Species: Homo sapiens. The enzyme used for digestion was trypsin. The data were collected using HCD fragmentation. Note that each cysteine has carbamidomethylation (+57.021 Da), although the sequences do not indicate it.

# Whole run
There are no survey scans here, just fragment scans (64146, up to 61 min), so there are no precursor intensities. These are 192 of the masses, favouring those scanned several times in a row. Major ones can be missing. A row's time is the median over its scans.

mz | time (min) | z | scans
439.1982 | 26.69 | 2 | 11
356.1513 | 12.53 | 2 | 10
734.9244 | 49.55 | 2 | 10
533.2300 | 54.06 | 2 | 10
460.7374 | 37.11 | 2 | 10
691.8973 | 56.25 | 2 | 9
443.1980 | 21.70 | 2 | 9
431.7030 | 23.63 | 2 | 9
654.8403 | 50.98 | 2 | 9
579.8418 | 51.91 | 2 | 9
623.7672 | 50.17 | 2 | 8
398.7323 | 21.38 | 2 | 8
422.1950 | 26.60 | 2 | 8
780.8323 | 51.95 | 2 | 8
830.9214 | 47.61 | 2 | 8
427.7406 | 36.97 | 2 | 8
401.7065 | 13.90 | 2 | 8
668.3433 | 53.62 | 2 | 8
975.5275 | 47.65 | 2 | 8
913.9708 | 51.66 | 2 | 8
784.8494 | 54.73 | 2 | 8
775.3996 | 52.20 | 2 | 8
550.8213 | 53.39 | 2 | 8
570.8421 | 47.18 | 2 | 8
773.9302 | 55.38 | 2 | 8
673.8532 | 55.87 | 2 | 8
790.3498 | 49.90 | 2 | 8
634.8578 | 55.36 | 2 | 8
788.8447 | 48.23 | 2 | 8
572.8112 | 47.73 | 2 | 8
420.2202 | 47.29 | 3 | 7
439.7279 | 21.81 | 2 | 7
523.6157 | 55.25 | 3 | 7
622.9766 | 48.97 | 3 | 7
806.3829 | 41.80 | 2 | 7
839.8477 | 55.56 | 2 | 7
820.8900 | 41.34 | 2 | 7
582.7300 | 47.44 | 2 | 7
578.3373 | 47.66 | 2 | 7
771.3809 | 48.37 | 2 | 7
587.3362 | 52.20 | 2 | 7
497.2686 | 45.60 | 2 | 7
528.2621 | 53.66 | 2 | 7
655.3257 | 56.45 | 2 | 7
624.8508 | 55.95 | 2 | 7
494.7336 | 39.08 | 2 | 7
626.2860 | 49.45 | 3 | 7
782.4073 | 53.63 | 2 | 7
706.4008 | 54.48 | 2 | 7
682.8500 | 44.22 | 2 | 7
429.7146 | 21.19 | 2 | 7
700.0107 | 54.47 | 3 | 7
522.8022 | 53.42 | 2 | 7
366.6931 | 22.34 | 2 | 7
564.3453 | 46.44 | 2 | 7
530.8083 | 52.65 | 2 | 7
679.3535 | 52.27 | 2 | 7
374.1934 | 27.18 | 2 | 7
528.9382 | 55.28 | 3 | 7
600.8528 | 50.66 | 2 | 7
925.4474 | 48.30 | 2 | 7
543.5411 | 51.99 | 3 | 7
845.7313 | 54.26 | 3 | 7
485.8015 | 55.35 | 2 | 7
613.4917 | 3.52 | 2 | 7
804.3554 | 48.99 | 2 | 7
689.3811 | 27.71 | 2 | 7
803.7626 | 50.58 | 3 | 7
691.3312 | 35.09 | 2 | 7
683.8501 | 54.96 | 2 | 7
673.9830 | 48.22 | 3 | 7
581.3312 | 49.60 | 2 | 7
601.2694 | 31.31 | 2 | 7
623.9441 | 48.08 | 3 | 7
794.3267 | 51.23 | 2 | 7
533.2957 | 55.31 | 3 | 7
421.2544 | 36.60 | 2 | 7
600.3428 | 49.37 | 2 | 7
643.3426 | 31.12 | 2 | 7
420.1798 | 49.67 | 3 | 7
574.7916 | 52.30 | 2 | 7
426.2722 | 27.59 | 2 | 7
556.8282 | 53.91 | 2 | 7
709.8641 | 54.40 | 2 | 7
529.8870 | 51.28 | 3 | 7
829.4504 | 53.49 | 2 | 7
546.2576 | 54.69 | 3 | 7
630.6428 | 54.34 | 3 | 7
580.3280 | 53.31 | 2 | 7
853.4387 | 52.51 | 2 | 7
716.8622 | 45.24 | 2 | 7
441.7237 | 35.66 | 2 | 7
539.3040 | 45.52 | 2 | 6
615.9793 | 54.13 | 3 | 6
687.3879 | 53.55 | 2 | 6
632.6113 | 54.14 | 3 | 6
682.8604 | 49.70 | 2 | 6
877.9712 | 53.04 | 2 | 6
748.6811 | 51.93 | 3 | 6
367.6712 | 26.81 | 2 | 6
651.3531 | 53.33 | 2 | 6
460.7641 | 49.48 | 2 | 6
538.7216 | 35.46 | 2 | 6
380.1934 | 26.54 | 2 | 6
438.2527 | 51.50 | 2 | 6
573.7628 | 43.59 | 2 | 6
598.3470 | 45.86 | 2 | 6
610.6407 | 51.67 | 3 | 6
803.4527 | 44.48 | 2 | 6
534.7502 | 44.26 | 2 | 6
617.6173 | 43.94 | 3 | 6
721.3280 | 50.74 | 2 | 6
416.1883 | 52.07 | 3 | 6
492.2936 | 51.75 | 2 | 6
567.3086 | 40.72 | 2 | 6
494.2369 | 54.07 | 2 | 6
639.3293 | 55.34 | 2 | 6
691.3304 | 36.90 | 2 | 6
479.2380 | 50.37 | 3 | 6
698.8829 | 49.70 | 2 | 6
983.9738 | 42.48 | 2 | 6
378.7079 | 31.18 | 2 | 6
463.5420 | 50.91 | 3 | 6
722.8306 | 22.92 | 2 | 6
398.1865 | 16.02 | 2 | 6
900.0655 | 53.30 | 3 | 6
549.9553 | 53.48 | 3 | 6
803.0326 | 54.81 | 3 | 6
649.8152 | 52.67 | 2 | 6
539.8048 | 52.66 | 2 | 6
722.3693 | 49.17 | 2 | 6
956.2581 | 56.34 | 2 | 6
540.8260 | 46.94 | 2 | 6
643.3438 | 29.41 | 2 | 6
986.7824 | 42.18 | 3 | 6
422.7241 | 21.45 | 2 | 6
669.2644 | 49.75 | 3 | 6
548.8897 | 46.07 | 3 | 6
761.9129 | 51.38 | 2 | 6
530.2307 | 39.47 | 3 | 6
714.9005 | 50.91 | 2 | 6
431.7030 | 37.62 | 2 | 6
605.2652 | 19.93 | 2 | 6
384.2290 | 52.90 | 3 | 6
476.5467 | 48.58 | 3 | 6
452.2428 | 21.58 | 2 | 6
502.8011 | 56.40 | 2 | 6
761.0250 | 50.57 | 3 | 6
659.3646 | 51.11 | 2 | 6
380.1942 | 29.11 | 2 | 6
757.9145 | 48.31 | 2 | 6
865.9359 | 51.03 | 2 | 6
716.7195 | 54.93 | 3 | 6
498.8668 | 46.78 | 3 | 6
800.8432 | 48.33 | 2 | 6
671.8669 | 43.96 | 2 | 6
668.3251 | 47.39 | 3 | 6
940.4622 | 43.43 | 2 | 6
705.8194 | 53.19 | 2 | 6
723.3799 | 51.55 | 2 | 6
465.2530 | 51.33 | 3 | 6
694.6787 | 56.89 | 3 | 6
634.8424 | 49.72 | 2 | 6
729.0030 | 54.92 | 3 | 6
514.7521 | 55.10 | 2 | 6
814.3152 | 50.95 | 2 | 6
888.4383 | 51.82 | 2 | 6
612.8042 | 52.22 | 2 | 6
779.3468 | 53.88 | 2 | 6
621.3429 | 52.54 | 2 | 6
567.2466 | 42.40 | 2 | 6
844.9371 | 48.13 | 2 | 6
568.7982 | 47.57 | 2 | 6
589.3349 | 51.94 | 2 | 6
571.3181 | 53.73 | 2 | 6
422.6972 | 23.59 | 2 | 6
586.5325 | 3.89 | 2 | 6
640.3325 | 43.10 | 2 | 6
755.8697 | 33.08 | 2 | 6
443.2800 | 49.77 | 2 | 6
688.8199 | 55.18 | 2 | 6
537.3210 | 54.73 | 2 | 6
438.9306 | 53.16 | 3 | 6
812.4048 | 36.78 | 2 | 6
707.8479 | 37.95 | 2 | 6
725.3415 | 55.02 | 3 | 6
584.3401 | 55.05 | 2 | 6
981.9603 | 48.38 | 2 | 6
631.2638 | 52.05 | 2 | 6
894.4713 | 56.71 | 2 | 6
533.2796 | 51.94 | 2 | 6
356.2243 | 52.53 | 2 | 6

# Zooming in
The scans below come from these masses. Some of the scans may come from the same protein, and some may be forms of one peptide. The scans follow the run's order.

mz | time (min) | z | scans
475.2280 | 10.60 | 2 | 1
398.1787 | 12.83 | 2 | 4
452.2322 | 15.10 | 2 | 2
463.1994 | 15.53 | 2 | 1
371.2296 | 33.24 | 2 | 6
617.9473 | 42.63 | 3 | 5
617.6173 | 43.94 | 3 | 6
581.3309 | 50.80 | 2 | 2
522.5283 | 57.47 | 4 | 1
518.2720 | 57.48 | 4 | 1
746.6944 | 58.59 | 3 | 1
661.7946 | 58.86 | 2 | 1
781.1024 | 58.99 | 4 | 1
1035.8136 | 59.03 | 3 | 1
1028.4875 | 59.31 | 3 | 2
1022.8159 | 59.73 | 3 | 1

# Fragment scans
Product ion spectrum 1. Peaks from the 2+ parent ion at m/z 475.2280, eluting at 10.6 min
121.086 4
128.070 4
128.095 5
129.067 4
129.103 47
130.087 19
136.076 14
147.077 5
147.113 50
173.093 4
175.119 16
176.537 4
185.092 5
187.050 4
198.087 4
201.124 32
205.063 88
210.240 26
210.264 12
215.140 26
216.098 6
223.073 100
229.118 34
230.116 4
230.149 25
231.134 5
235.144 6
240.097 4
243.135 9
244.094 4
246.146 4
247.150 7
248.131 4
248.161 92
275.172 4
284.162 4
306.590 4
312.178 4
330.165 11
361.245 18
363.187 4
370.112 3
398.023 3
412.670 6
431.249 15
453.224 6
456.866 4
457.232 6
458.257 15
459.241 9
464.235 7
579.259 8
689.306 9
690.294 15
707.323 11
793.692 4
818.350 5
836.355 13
Rank 1: IEQDTDTK
Probability: 99%
Identified fragments:
- y2, 248.16
- y1, 147.11
- y1-H2O, 129.10
- a2, 215.14
- y2-H2O, 230.15
- y1-NH3, 130.09
- y6-NH3, 690.29
- y7, 836.36
- y6, 707.32
- b2, 243.14
- y6-H2O, 689.31
- y5, 579.26
- y4, 464.24
- y7-H2O, 818.35
- y2-NH3, 231.13
- y3, 363.19

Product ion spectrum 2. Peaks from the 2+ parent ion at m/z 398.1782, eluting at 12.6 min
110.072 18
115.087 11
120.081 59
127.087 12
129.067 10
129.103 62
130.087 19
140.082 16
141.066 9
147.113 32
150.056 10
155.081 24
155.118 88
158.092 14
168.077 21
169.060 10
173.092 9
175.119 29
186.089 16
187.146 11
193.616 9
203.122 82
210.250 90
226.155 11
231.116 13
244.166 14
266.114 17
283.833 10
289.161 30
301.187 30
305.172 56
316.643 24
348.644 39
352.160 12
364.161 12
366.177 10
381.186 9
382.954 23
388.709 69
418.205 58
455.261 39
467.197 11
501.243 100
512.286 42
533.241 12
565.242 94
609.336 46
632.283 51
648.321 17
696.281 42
Rank 1: VMM[Oxidation]EGGR
Probability: 99%
Identified fragments:
- y5-CH4SO, 501.24
- y5, 565.24
- a2, 203.12
- y4, 418.21
- y6-CH4SO, 632.28
- y6, 696.28
- y6^2+, 348.64
- y3, 289.16
- y1, 175.12
- y6-CH4SO^2+, 316.64
- y1-NH3, 158.09
- b2, 231.12
- p-CH4SO^2+, 366.18
Probable co-eluting peptide: QGPGPGGPK (2+, m/z 397.71): y1 147.11, b2 186.09, y2 244.17, y3 301.19, y5 455.26, y6 512.29, y7 609.34

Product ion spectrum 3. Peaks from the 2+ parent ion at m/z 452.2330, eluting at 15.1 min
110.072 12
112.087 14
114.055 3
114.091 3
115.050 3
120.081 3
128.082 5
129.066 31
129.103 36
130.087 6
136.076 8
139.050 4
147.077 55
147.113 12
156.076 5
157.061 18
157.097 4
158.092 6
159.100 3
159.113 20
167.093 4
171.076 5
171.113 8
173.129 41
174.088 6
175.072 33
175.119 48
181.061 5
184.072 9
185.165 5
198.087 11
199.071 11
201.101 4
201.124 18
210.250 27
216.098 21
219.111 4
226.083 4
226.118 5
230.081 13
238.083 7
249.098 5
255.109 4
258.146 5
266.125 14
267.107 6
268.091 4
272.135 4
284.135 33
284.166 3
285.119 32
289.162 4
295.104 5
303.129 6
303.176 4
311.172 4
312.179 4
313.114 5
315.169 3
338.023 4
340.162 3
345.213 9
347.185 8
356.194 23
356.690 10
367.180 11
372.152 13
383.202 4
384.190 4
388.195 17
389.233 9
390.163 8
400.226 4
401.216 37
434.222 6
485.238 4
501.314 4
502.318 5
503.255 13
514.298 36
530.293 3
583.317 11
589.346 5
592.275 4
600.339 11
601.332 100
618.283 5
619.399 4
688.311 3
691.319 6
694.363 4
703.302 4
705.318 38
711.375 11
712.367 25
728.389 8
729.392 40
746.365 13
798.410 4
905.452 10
Rank 1: NSTSIEPR
Probability: 85%
Identified fragments:
- y5, 601.33
- y1, 175.12
- y3, 401.22
- y4, 514.30
- b3-H2O, 285.12
- imm(R-NH3), 112.09
- b4-H2O, 372.15
- y5-H2O, 583.32
- b2-H2O, 184.07
- b4, 390.16
- a2, 174.09
- b3, 303.13
- y1-NH3, 158.09
- b5-H2O, 485.24
- y3-NH3, 384.19
- y3-H2O, 383.20

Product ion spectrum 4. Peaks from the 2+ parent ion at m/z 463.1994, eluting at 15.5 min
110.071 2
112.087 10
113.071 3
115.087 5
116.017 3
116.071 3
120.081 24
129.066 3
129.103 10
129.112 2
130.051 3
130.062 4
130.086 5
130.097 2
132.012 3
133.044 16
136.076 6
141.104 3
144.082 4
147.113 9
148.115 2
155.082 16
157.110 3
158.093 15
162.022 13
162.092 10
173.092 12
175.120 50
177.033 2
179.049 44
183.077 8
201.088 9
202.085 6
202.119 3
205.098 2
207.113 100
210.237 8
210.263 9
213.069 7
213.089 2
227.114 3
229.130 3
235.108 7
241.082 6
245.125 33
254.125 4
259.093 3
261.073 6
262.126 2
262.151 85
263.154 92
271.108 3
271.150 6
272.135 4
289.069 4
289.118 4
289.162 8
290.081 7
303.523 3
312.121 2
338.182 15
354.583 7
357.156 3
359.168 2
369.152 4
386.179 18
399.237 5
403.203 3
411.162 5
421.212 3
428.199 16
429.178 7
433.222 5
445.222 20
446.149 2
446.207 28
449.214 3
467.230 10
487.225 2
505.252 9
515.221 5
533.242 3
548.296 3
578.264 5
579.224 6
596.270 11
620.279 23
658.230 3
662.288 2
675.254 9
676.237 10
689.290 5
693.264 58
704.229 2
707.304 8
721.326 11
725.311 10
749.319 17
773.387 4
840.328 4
Rank 1: EAEEEYR
Probability: 90%
Identified fragments:
- y1, 175.12
- y1-NH3, 158.09
- y2, 338.18
- a2, 173.09
- y4, 596.27
- y5, 725.31
- imm(R-NH3), 112.09
- y3, 467.23
- b2, 201.09
- b2-H2O, 183.08
- y5-H2O, 707.30
- imm(Y), 136.08
- y4-H2O, 578.26
- y3-H2O, 449.21
- y1-H2O, 157.11
- b3-H2O, 312.12

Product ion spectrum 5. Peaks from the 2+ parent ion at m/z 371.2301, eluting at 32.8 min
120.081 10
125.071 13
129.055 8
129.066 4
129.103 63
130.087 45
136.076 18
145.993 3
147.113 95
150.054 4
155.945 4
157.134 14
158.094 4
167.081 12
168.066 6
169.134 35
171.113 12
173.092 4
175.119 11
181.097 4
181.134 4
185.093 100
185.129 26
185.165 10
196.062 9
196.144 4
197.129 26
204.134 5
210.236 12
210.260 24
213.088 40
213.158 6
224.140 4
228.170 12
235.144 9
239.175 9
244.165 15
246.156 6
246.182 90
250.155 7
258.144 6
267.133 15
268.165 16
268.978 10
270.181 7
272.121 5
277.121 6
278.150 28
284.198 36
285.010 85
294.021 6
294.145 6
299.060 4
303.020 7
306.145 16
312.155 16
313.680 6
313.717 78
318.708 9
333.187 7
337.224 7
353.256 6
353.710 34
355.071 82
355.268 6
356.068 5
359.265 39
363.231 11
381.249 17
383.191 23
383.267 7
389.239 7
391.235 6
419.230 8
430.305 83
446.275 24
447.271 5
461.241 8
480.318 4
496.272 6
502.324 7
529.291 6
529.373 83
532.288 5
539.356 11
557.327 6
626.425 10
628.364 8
Rank 1: DPVAIVK
Probability: 99%
Identified fragments:
- a2, 185.09
- y1, 147.11
- y2, 246.18
- y5, 529.37
- y4, 430.31
- y6^2+, 313.72
- y1-H2O, 129.10
- y1-NH3, 130.09
- b2, 213.09
- y3, 359.27
- internal VAI, 284.20
- internal PV-CO, 169.13
- internal AI, 185.13
- internal PV, 197.13
- b4, 383.19
- internal PVAI, 381.25
- b3, 312.16
- internal PVA, 268.17
- internal AI-CO, 157.13
- y2-H2O, 228.17
- internal VA, 171.11
- y6, 626.43
- internal IV-CO, 185.17
- internal VAIV, 383.27
- internal IV, 213.16
- b3-H2O, 294.15
- internal PVAIV, 480.32

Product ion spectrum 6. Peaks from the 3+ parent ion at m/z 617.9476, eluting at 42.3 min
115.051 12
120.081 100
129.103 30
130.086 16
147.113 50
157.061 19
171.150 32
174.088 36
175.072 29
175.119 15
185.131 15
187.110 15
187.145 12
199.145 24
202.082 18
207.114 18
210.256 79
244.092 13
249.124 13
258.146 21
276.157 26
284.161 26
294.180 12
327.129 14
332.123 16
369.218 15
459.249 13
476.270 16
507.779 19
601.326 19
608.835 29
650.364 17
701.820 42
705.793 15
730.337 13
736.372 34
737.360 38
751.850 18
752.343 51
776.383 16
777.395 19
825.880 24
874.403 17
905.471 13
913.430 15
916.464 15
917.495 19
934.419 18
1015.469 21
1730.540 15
Rank 1: NSFTCQ[Deamidated]VTHEGNTVEK
Probability: 55%
Alternative assignments: NSFTCQVTHEGN[Deamidated]TVEK 20%
The fragments leave the site open.
Identified fragments (best match):
- imm(F), 120.08
- y13^2+, 752.34
- y1, 147.11
- y12^2+, 701.82
- a2, 174.09
- y1-H2O, 129.10
- y2, 276.16
- y14^2+, 825.88
- y2-H2O, 258.15
- b2, 202.08
- y1-NH3, 130.09
- b3-NH3, 332.12
- y4, 476.27
- y7, 776.38
- y8, 913.43
- y4-NH3, 459.25

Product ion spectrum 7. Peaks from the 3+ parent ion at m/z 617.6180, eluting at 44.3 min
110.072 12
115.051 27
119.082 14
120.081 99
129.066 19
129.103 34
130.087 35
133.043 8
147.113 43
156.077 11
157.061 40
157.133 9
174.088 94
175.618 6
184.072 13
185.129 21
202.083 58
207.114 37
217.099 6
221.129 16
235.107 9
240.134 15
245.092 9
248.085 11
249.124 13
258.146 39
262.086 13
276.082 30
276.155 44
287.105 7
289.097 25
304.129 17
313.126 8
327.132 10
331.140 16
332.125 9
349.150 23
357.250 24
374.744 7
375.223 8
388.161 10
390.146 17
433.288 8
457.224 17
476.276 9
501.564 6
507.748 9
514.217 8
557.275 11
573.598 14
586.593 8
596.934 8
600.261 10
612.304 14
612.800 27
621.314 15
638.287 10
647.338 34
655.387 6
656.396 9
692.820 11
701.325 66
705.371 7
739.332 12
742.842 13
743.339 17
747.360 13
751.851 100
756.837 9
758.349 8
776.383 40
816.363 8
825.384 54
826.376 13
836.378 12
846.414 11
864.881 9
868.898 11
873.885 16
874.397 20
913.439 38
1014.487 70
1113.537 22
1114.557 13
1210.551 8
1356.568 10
Rank 1: NSFTCQVTHEGNTVEK
Probability: 99%
Identified fragments:
- y13^2+, 751.85
- imm(F), 120.08
- a2, 174.09
- y9, 1014.49
- y12^2+, 701.33
- b2, 202.08
- y14^2+, 825.38
- y2, 276.16
- y1, 147.11
- y7, 776.38
- y2-H2O, 258.15
- y8, 913.44
- internal SF-CO, 207.11
- y1-NH3, 130.09
- y6, 647.34
- y1-H2O, 129.10
- y11-NH3^2+, 612.80
- internal CQ, 289.10
- b3, 349.15
- internal TCQ, 390.15
- y13-NH3^2+, 743.34
- y8^2+, 457.22
- b3-H2O, 331.14
- internal FT-CO, 221.13
- y11^2+, 621.31
- y11-H2O^2+, 612.30
- y13-H2O^2+, 742.84
- b2-H2O, 184.07
- internal TC, 262.09
- internal FT, 249.12
- imm(H), 110.07
- y15^2+, 868.90
- y12-NH3^2+, 692.82
- y10^2+, 557.28
- y9^2+, 507.75
- internal SF, 235.11
- b3-NH3, 332.13
- y4, 476.28
- imm(C(cam)), 133.04
- y3, 375.22
- internal SF-H2O, 217.10

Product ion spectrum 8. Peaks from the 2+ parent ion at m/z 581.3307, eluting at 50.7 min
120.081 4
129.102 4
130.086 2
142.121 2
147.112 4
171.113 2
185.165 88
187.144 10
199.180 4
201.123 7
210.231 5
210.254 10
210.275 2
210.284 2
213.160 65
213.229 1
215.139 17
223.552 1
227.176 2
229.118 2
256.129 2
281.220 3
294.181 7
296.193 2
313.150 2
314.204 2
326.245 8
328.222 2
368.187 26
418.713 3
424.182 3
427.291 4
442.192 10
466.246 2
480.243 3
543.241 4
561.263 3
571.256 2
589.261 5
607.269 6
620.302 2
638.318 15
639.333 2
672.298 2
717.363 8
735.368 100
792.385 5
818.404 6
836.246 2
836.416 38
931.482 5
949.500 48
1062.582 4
Rank 1: VIIM[Dioxidation]ILNGEK
Probability: 35%
Identified fragments:
- a2, 185.17
- b2, 213.16
- y8, 949.50
- y7, 836.42
- b3, 326.25
- y7-H2O, 818.40
- y8-H2O, 931.48
- internal II-CO, 199.18
- y1, 147.11
- y9, 1062.58
- y1-H2O, 129.10
- y7^2+, 418.71
- internal II, 227.18
- y1-NH3, 130.09
- y8-H2O^2+, 466.25

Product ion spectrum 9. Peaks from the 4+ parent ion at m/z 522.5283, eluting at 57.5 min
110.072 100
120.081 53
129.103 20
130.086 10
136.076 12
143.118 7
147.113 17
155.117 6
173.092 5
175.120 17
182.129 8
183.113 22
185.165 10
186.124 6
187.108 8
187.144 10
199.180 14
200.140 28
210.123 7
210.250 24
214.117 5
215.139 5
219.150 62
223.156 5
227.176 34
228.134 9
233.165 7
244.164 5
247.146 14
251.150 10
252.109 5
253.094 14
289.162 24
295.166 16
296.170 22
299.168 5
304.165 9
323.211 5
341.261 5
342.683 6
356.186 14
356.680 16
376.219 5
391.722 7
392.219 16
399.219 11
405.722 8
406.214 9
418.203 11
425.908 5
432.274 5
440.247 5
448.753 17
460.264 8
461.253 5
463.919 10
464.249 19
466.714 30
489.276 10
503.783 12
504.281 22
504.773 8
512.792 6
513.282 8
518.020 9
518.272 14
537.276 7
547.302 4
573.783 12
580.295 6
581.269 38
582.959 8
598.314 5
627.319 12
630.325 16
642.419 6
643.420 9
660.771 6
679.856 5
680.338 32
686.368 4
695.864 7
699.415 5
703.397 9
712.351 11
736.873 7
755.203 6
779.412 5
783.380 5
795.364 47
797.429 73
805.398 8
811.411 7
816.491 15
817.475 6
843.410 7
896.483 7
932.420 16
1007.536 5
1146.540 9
Rank 1: QVLHHNVITLHDVYENR
Probability: 99%
Identified fragments:
- imm(H), 110.07
- y6, 795.36
- y4, 581.27
- y5, 680.34
- y7^2+, 466.71
- a2, 200.14
- y2, 289.16
- y1, 175.12
- b6-NH3^2+, 356.68
- y10^2+, 630.33
- y7, 932.42
- p-NH3^4+, 518.27
- b6-H2O^2+, 356.19
- internal HD, 253.09
- y9^2+, 573.78
- imm(Y), 136.08
- b6-NH3, 712.35
- y3, 418.20
- internal LH, 251.15
- internal IT-CO, 187.14
- y9, 1146.54
- p-H2O^4+, 518.02
- b2, 228.13
- b7-NH3^2+, 406.21
- b9-NH3^2+, 513.28
- y13^2+, 805.40
- b4-H2O, 460.26
- y14^3+, 582.96
- b7-H2O^2+, 405.72
- y12^2+, 736.87
- b2-H2O, 210.12
- b12-NH3^2+, 695.86
- b7-NH3, 811.41
- y13^3+, 537.28
- internal NV-CO, 186.12
- b9-H2O^2+, 512.79
- internal IT, 215.14
- y11^2+, 679.86
- internal HN, 252.11
- b5-NH3, 598.31
- internal LH-CO, 223.16
- internal NV, 214.12
- b5-H2O^2+, 299.17
- b3-H2O, 323.21
- b4-NH3, 461.25

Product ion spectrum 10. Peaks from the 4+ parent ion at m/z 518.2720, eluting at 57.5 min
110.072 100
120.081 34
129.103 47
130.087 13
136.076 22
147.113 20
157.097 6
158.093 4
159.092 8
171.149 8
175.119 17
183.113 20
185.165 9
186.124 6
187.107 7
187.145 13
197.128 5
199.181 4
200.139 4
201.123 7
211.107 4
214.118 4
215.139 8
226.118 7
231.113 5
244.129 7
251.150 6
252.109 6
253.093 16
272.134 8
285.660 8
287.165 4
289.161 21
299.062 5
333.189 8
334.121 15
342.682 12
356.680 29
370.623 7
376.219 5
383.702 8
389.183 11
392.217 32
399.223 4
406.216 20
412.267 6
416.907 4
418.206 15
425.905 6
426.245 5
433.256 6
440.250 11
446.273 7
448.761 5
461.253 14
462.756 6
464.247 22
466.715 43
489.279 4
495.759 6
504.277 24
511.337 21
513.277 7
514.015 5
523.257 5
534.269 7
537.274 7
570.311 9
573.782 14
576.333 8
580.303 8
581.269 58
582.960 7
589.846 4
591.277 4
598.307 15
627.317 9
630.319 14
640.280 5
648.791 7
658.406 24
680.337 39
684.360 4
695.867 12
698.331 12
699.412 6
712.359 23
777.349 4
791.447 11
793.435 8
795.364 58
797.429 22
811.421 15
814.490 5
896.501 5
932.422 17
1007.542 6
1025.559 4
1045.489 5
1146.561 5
Relative to scan 9, the neutral mass is about 17.03 Da lighter. Shared peaks include scan 9's y6, y7, y7^2+, y9, y9^2+, y10^2+, y13^3+ and y14^3+. Shifted by that mass: that scan's b2 to 211.11.
Rank 1: [Gln->pyro-Glu]-QVLHHNVITLHDVYENR
Probability: 99%
Identified fragments:
- imm(H), 110.07
- y4, 581.27
- y6, 795.36
- y7^2+, 466.72
- y5, 680.34
- b6^2+, 356.68
- b9-H2O^2+, 504.28
- b6, 712.36
- b12^3+, 464.25
- imm(Y), 136.08
- y2, 289.16
- b7^2+, 406.22
- a2, 183.11
- y7, 932.42
- y1, 175.12
- internal HD, 253.09
- b7, 811.42
- y3, 418.21
- b5, 598.31
- y9^2+, 573.78
- y10^2+, 630.32
- b4, 461.25
- internal IT-CO, 187.15
- b12^2+, 695.87
- y6-H2O^2+, 389.18
- a5, 570.31
- y2-NH3, 272.13
- internal IT, 215.14
- b5-H2O, 580.30
- b9^2+, 513.28
- y14^3+, 582.96
- y13^3+, 537.27
- b9-H2O, 1007.54
- a4, 433.26
- internal HN, 252.11
- internal NV-CO, 186.12
- b11^3+, 425.91
- b8^2+, 462.76
- internal LH, 251.15
- y9, 1146.56
- y8^2+, 523.26
- p-NH3^4+, 514.02
- internal IT-H2O, 197.13
- b2, 211.11
- b9, 1025.56
- internal NV, 214.12
- a6, 684.36
- y6-H2O, 777.35
- y1-NH3, 158.09

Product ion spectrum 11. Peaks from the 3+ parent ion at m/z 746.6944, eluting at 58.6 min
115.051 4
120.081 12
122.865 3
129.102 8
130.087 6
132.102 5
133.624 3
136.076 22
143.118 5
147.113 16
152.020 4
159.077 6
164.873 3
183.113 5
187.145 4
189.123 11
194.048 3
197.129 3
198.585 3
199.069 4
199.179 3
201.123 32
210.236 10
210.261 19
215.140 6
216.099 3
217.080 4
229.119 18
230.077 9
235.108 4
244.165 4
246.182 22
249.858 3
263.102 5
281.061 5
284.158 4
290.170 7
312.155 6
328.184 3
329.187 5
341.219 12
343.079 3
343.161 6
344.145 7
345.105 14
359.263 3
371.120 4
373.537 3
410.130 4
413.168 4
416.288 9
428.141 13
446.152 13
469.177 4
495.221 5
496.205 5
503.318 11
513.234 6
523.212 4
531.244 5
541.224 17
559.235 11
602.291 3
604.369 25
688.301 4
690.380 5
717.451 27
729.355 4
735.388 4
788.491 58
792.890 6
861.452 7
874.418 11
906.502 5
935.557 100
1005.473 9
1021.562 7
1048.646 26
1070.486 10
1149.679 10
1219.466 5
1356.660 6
Rank 1: VEDFYDIGEELGSGQFAIVK plus a sodium ion in place of a proton (+21.982 Da), site not determined
Probability: 90%
Identified fragments:
- a2, 201.12
- y2, 246.18
- imm(Y), 136.08
- b2, 229.12
- y1, 147.11
- imm(F), 120.08
- y16^2+, 874.42
- y18^2+, 1005.47
- y1-H2O, 129.10
- b3, 344.15
- y1-NH3, 130.09
- y15^2+, 792.89
- y13, 1356.66
- y9, 906.50
- b10, 1219.47
- y14^2+, 735.39
- y3, 359.26

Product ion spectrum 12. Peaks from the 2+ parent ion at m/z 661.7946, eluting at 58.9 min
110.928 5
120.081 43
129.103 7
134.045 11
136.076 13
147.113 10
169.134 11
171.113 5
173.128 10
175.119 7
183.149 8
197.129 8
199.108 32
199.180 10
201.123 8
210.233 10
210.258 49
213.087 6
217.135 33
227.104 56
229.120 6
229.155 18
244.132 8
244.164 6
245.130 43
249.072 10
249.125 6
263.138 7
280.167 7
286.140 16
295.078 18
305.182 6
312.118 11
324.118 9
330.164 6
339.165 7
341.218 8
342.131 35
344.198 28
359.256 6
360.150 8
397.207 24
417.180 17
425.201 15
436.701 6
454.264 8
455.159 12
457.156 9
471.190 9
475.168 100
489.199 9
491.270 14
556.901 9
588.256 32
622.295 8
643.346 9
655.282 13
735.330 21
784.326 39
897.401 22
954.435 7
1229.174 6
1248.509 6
Rank 1: EDPFVFIPEDD
Probability: 99%
Identified fragments:
- y4, 475.17
- imm(F), 120.08
- b3, 342.13
- internal PFV, 344.20
- b6, 735.33
- internal PFVF, 491.27
- y1, 134.05
- y2, 249.07
- y4-H2O, 457.16
- b3-H2O, 324.12
- b4, 489.20
- b4-H2O, 471.19

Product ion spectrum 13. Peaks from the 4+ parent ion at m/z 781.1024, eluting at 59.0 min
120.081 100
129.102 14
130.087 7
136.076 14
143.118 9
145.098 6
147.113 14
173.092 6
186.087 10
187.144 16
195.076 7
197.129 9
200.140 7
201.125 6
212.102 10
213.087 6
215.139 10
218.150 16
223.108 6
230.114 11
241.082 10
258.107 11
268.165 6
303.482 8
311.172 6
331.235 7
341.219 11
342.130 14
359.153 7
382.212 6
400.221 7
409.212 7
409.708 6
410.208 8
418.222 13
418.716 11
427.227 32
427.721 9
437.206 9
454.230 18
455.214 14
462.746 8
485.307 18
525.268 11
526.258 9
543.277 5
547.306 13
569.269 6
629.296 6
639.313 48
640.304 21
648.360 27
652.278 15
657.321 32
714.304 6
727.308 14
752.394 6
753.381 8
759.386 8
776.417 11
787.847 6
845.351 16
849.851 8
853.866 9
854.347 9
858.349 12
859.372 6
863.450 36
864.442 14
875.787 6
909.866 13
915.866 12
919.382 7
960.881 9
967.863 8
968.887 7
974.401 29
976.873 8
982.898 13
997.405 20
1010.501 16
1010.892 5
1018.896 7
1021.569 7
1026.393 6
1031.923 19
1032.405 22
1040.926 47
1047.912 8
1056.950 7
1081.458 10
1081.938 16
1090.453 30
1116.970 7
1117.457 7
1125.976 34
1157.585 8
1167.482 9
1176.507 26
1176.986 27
Rank 1: QETLANITAVSYDFDEEFFSQTSELAK plus a calcium ion in place of two protons (+37.947 Da), site not determined
Probability: 90%
Identified fragments:
- imm(F), 120.08
- b6-H2O, 639.31
- y17^2+, 1040.93
- y8, 863.45
- y19^2+, 1125.98
- b6, 657.32
- y18^2+, 1090.45
- y6, 648.36
- y20^2+, 1176.51
- y17-NH3^2+, 1032.41
- b6-NH3, 640.30
- y16^2+, 997.41
- y17-H2O^2+, 1031.92
- b4-H2O, 454.23
- y18-NH3^2+, 1081.94
- y9, 1010.50
- internal TL-CO, 187.14
- y2, 218.15
- b4-NH3, 455.21
- y1, 147.11
- y12^2+, 727.31
- y1-H2O, 129.10
- b3-NH3, 342.13
- imm(Y), 136.08
- y5, 547.31
- y15^2+, 915.87
- y14^2+, 858.35
- a2, 230.11
- b2, 258.11
- y7, 776.42
- b5-H2O, 525.27
- internal AN, 186.09
- internal TL, 215.14
- b2-NH3, 241.08
- y18-H2O^2+, 1081.46
- internal TL-H2O, 197.13
- b5-NH3, 526.26
- y20-H2O^2+, 1167.48
- y14-NH3^2+, 849.85
- b7-NH3, 753.38
- y10, 1157.59
- y7-NH3, 759.39
- y19-H2O^2+, 1116.97
- y19-NH3^2+, 1117.46
- y2-H2O, 200.14
- y1-NH3, 130.09
- y3, 331.24
- internal TLAN, 400.22
- b3, 359.15
- b7-H2O, 752.39
- internal TA-CO, 145.10
- internal TA, 173.09
- y2-NH3, 201.13
- b5, 543.28

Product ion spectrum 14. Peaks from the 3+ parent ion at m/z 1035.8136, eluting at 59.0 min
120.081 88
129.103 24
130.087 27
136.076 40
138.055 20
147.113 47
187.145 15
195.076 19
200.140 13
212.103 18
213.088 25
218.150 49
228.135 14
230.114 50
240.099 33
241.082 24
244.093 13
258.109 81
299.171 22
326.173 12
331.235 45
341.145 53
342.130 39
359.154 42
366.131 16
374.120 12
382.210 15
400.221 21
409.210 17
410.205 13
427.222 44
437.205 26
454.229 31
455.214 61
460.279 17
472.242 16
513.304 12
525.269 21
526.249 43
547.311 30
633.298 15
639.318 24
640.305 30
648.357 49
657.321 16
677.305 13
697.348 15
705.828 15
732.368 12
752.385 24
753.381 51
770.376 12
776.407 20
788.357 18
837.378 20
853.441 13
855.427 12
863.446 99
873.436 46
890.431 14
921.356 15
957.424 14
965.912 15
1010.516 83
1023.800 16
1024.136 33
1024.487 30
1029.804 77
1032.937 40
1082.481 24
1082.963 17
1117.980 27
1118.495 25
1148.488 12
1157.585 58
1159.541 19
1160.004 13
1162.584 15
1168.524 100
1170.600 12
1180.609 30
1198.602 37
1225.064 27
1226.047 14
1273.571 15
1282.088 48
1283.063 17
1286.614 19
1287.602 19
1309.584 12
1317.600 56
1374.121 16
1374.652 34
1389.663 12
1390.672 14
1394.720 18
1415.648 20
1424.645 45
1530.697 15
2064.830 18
Compared with scan 13, the neutral mass is about 15.96 Da lighter. Recurring here: scan 13's y2, y3, y5, y6, y7, y8, y9 and y10. Moved by the same mass, divided by the ion's charge: scan 13's y17^2+ to 1032.94, y18^2+ to 1082.48, y19^2+ to 1117.98, y20^2+ to 1168.52.
Rank 1: QETLANITAVSYDFDEEFFSQTSELAK with a sodium ion in place of a proton (+21.982 Da) (unlocalised)
Probability: 90%
Identified fragments:
- y20^2+, 1168.52
- y8, 863.45
- imm(F), 120.08
- y9, 1010.52
- b2, 258.11
- p-H2O^3+, 1029.80
- b4-NH3, 455.21
- y10, 1157.59
- y23^2+, 1317.60
- b3-H2O, 341.15
- b7-NH3, 753.38
- a2, 230.11
- y6, 648.36
- y2, 218.15
- y22^2+, 1282.09
- y1, 147.11
- y3, 331.24
- y25^2+, 1424.65
- b5-NH3, 526.25
- b3, 359.15
- y17^2+, 1032.94
- imm(Y), 136.08
- b3-NH3, 342.13
- b2-H2O, 240.10
- b4-H2O, 454.23
- y5, 547.31
- b6-NH3, 640.31
- y21^2+, 1225.06
- y1-NH3, 130.09
- y19^2+, 1117.98
- b2-NH3, 241.08
- b6-H2O, 639.32
- y18^2+, 1082.48
- y1-H2O, 129.10
- b7-H2O, 752.39
- internal LAN, 299.17
- b5-H2O, 525.27
- internal TLAN, 400.22
- y7, 776.41
- y12, 1415.65
- y11, 1286.61
- y4, 460.28
- b6, 657.32
- y24^2+, 1374.12
- b4, 472.24
- y22-NH3^2+, 1273.57
- y13, 1530.70
- internal NI, 228.14
- y2-H2O, 200.14
- y20-NH3^2+, 1160.00
- b8-H2O, 853.44
- internal DEE, 374.12

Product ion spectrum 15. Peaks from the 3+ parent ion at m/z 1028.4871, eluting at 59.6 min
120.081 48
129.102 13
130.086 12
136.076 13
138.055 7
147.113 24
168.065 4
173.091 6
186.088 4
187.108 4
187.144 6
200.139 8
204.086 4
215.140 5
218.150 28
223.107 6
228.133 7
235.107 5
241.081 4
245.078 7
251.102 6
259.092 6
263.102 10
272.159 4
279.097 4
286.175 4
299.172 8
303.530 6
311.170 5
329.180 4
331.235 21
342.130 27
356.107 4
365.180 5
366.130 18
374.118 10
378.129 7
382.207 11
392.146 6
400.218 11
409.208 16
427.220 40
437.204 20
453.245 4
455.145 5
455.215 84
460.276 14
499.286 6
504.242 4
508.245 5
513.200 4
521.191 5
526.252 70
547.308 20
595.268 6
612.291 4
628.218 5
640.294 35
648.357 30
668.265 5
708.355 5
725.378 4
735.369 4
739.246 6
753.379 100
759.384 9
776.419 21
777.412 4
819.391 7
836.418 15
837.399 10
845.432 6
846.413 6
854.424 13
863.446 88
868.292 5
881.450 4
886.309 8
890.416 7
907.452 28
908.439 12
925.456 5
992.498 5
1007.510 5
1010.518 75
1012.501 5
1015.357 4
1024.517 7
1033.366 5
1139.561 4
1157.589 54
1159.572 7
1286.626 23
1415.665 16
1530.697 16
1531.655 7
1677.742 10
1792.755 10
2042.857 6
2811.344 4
Against scan 14, this peptide measures about 21.98 Da lighter. Shared peaks include that scan's y6, y7, y8, y9, y10, y11, y12 and y13.
Rank 1: QETLANITAVSYDFDEEFFSQTSELAK
Probability: 99%
Identified fragments:
- b7-NH3, 753.38
- y8, 863.45
- b4-NH3, 455.22
- y9, 1010.52
- b5-NH3, 526.25
- y10, 1157.59
- imm(F), 120.08
- b6-NH3, 640.29
- y6, 648.36
- y2, 218.15
- b3-NH3, 342.13
- y1, 147.11
- y11, 1286.63
- y3, 331.24
- y7, 776.42
- y5, 547.31
- internal SYD, 366.13
- y13, 1530.70
- y12, 1415.67
- y4, 460.28
- b8-NH3, 854.42
- imm(Y), 136.08
- y1-H2O, 129.10
- y1-NH3, 130.09
- internal TLAN, 400.22
- internal DEE, 374.12
- internal DF, 263.10
- y7-NH3, 759.38
- internal LAN, 299.17
- y2-H2O, 200.14
- internal DE, 245.08
- internal NI, 228.13
- internal DFD, 378.13
- internal SY, 251.10
- internal TL-CO, 187.14
- internal FDE, 392.15
- internal EE, 259.09
- internal SY-CO, 223.11
- y8-H2O, 845.43
- y8-NH3, 846.41
- internal TA, 173.09
- internal NIT-H2O, 311.17
- b9-NH3, 925.46
- internal TL, 215.14
- y9-H2O, 992.50
- internal FDEE, 521.19
- internal FS, 235.11
- y10-H2O, 1139.56
- internal NIT, 329.18
- internal YD, 279.10
- internal VS, 187.11
- b2-NH3, 241.08
- internal AN, 186.09
- internal TAV, 272.16
- internal DEE-H2O, 356.11
- internal TLA, 286.18
- internal SYDF, 513.20

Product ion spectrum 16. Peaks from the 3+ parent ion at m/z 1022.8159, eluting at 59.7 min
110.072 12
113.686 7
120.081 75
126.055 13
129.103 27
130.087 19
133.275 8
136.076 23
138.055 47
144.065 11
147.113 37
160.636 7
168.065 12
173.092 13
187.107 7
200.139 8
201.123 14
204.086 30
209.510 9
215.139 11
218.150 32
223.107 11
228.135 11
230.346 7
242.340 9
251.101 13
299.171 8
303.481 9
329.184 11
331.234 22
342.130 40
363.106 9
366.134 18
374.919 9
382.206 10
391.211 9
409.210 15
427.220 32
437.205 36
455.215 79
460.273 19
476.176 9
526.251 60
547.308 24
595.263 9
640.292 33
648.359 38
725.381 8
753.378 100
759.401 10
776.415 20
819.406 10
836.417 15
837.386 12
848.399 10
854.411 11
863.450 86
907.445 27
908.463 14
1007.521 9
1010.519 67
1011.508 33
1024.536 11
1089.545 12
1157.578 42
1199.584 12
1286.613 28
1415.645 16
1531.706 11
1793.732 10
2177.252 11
Compared with scan 15, this peptide measures about 17.01 Da lighter. Recurring here: scan 15's y4, y5, y6, y7, y8, y9, y10 and y11.
Rank 1: [Gln->pyro-Glu]-QETLANITAVSYDFDEEFFSQTSELAK
Probability: 99%
Identified fragments:
- b7, 753.38
- y8, 863.45
- b4, 455.22
- imm(F), 120.08
- y9, 1010.52
- b5, 526.25
- y10, 1157.58
- b3, 342.13
- y6, 648.36
- y1, 147.11
- b4-H2O, 437.21
- b6, 640.29
- y2, 218.15
- a4, 427.22
- y11, 1286.61
- y1-H2O, 129.10
- b9-H2O, 907.45
- y5, 547.31
- imm(Y), 136.08
- y3, 331.23
- y7, 776.42
- y1-NH3, 130.09
- y4, 460.27
- b8-H2O, 836.42
- y2-NH3, 201.12
- internal TA, 173.09
- internal SY, 251.10
- b8-NH3, 837.39
- internal TL, 215.14
- b8, 854.41
- internal SY-CO, 223.11
- internal NIT, 329.18
- b10, 1024.54
- internal NI, 228.14
- y7-NH3, 759.40
- b10-NH3, 1007.52
- y2-H2O, 200.14
- a7, 725.38
- internal LAN, 299.17
- internal VS, 187.11

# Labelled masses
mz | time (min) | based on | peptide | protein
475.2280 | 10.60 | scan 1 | IEQDTDTK | IGF2BP3
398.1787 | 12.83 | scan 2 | VMM[Oxidation]EGGR | PABPC1 (or a close relative)
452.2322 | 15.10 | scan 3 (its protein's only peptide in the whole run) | NSTSIEPR | MAP4K4 (rests on one peptide)
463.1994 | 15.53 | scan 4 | EAEEEYR | LUC7L
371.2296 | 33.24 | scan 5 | DPVAIVK | MRPL13
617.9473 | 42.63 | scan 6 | NSFTCQ[Deamidated]VTHEGNTVEK (uncertain) | -
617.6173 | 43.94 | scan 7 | NSFTCQVTHEGNTVEK | -
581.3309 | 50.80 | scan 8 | VIIM[Dioxidation]ILNGEK (only a guess) | COPB1, if the peptide is right
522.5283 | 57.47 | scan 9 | QVLHHNVITLHDVYENR | DAPK2
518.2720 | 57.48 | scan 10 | [Gln->pyro-Glu]-QVLHHNVITLHDVYENR | DAPK2
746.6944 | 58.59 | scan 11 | VEDFYDIGEELGSGQFAIVK with a sodium ion in place of a proton (+21.982 Da); the site is not settled | DAPK2
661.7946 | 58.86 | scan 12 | EDPFVFIPEDD | NSUN2
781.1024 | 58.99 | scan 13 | QETLANITAVSYDFDEEFFSQTSELAK with a calcium ion in place of two protons (+37.947 Da) (unlocalised) | DAPK2
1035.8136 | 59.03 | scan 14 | QETLANITAVSYDFDEEFFSQTSELAK with a sodium ion in place of a proton (+21.982 Da) (unlocalised) | DAPK2
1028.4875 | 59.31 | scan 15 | QETLANITAVSYDFDEEFFSQTSELAK | DAPK2
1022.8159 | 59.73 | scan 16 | [Gln->pyro-Glu]-QETLANITAVSYDFDEEFFSQTSELAK | DAPK2

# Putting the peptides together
- Scans 9, 10, 11, 13, 14, 15 and 16: 3 peptides of Death-associated protein kinase 2 (DAPK2, Q9UIK4). These scans cover residues 19-38, 80-96 and 233-259 of its 370 residues.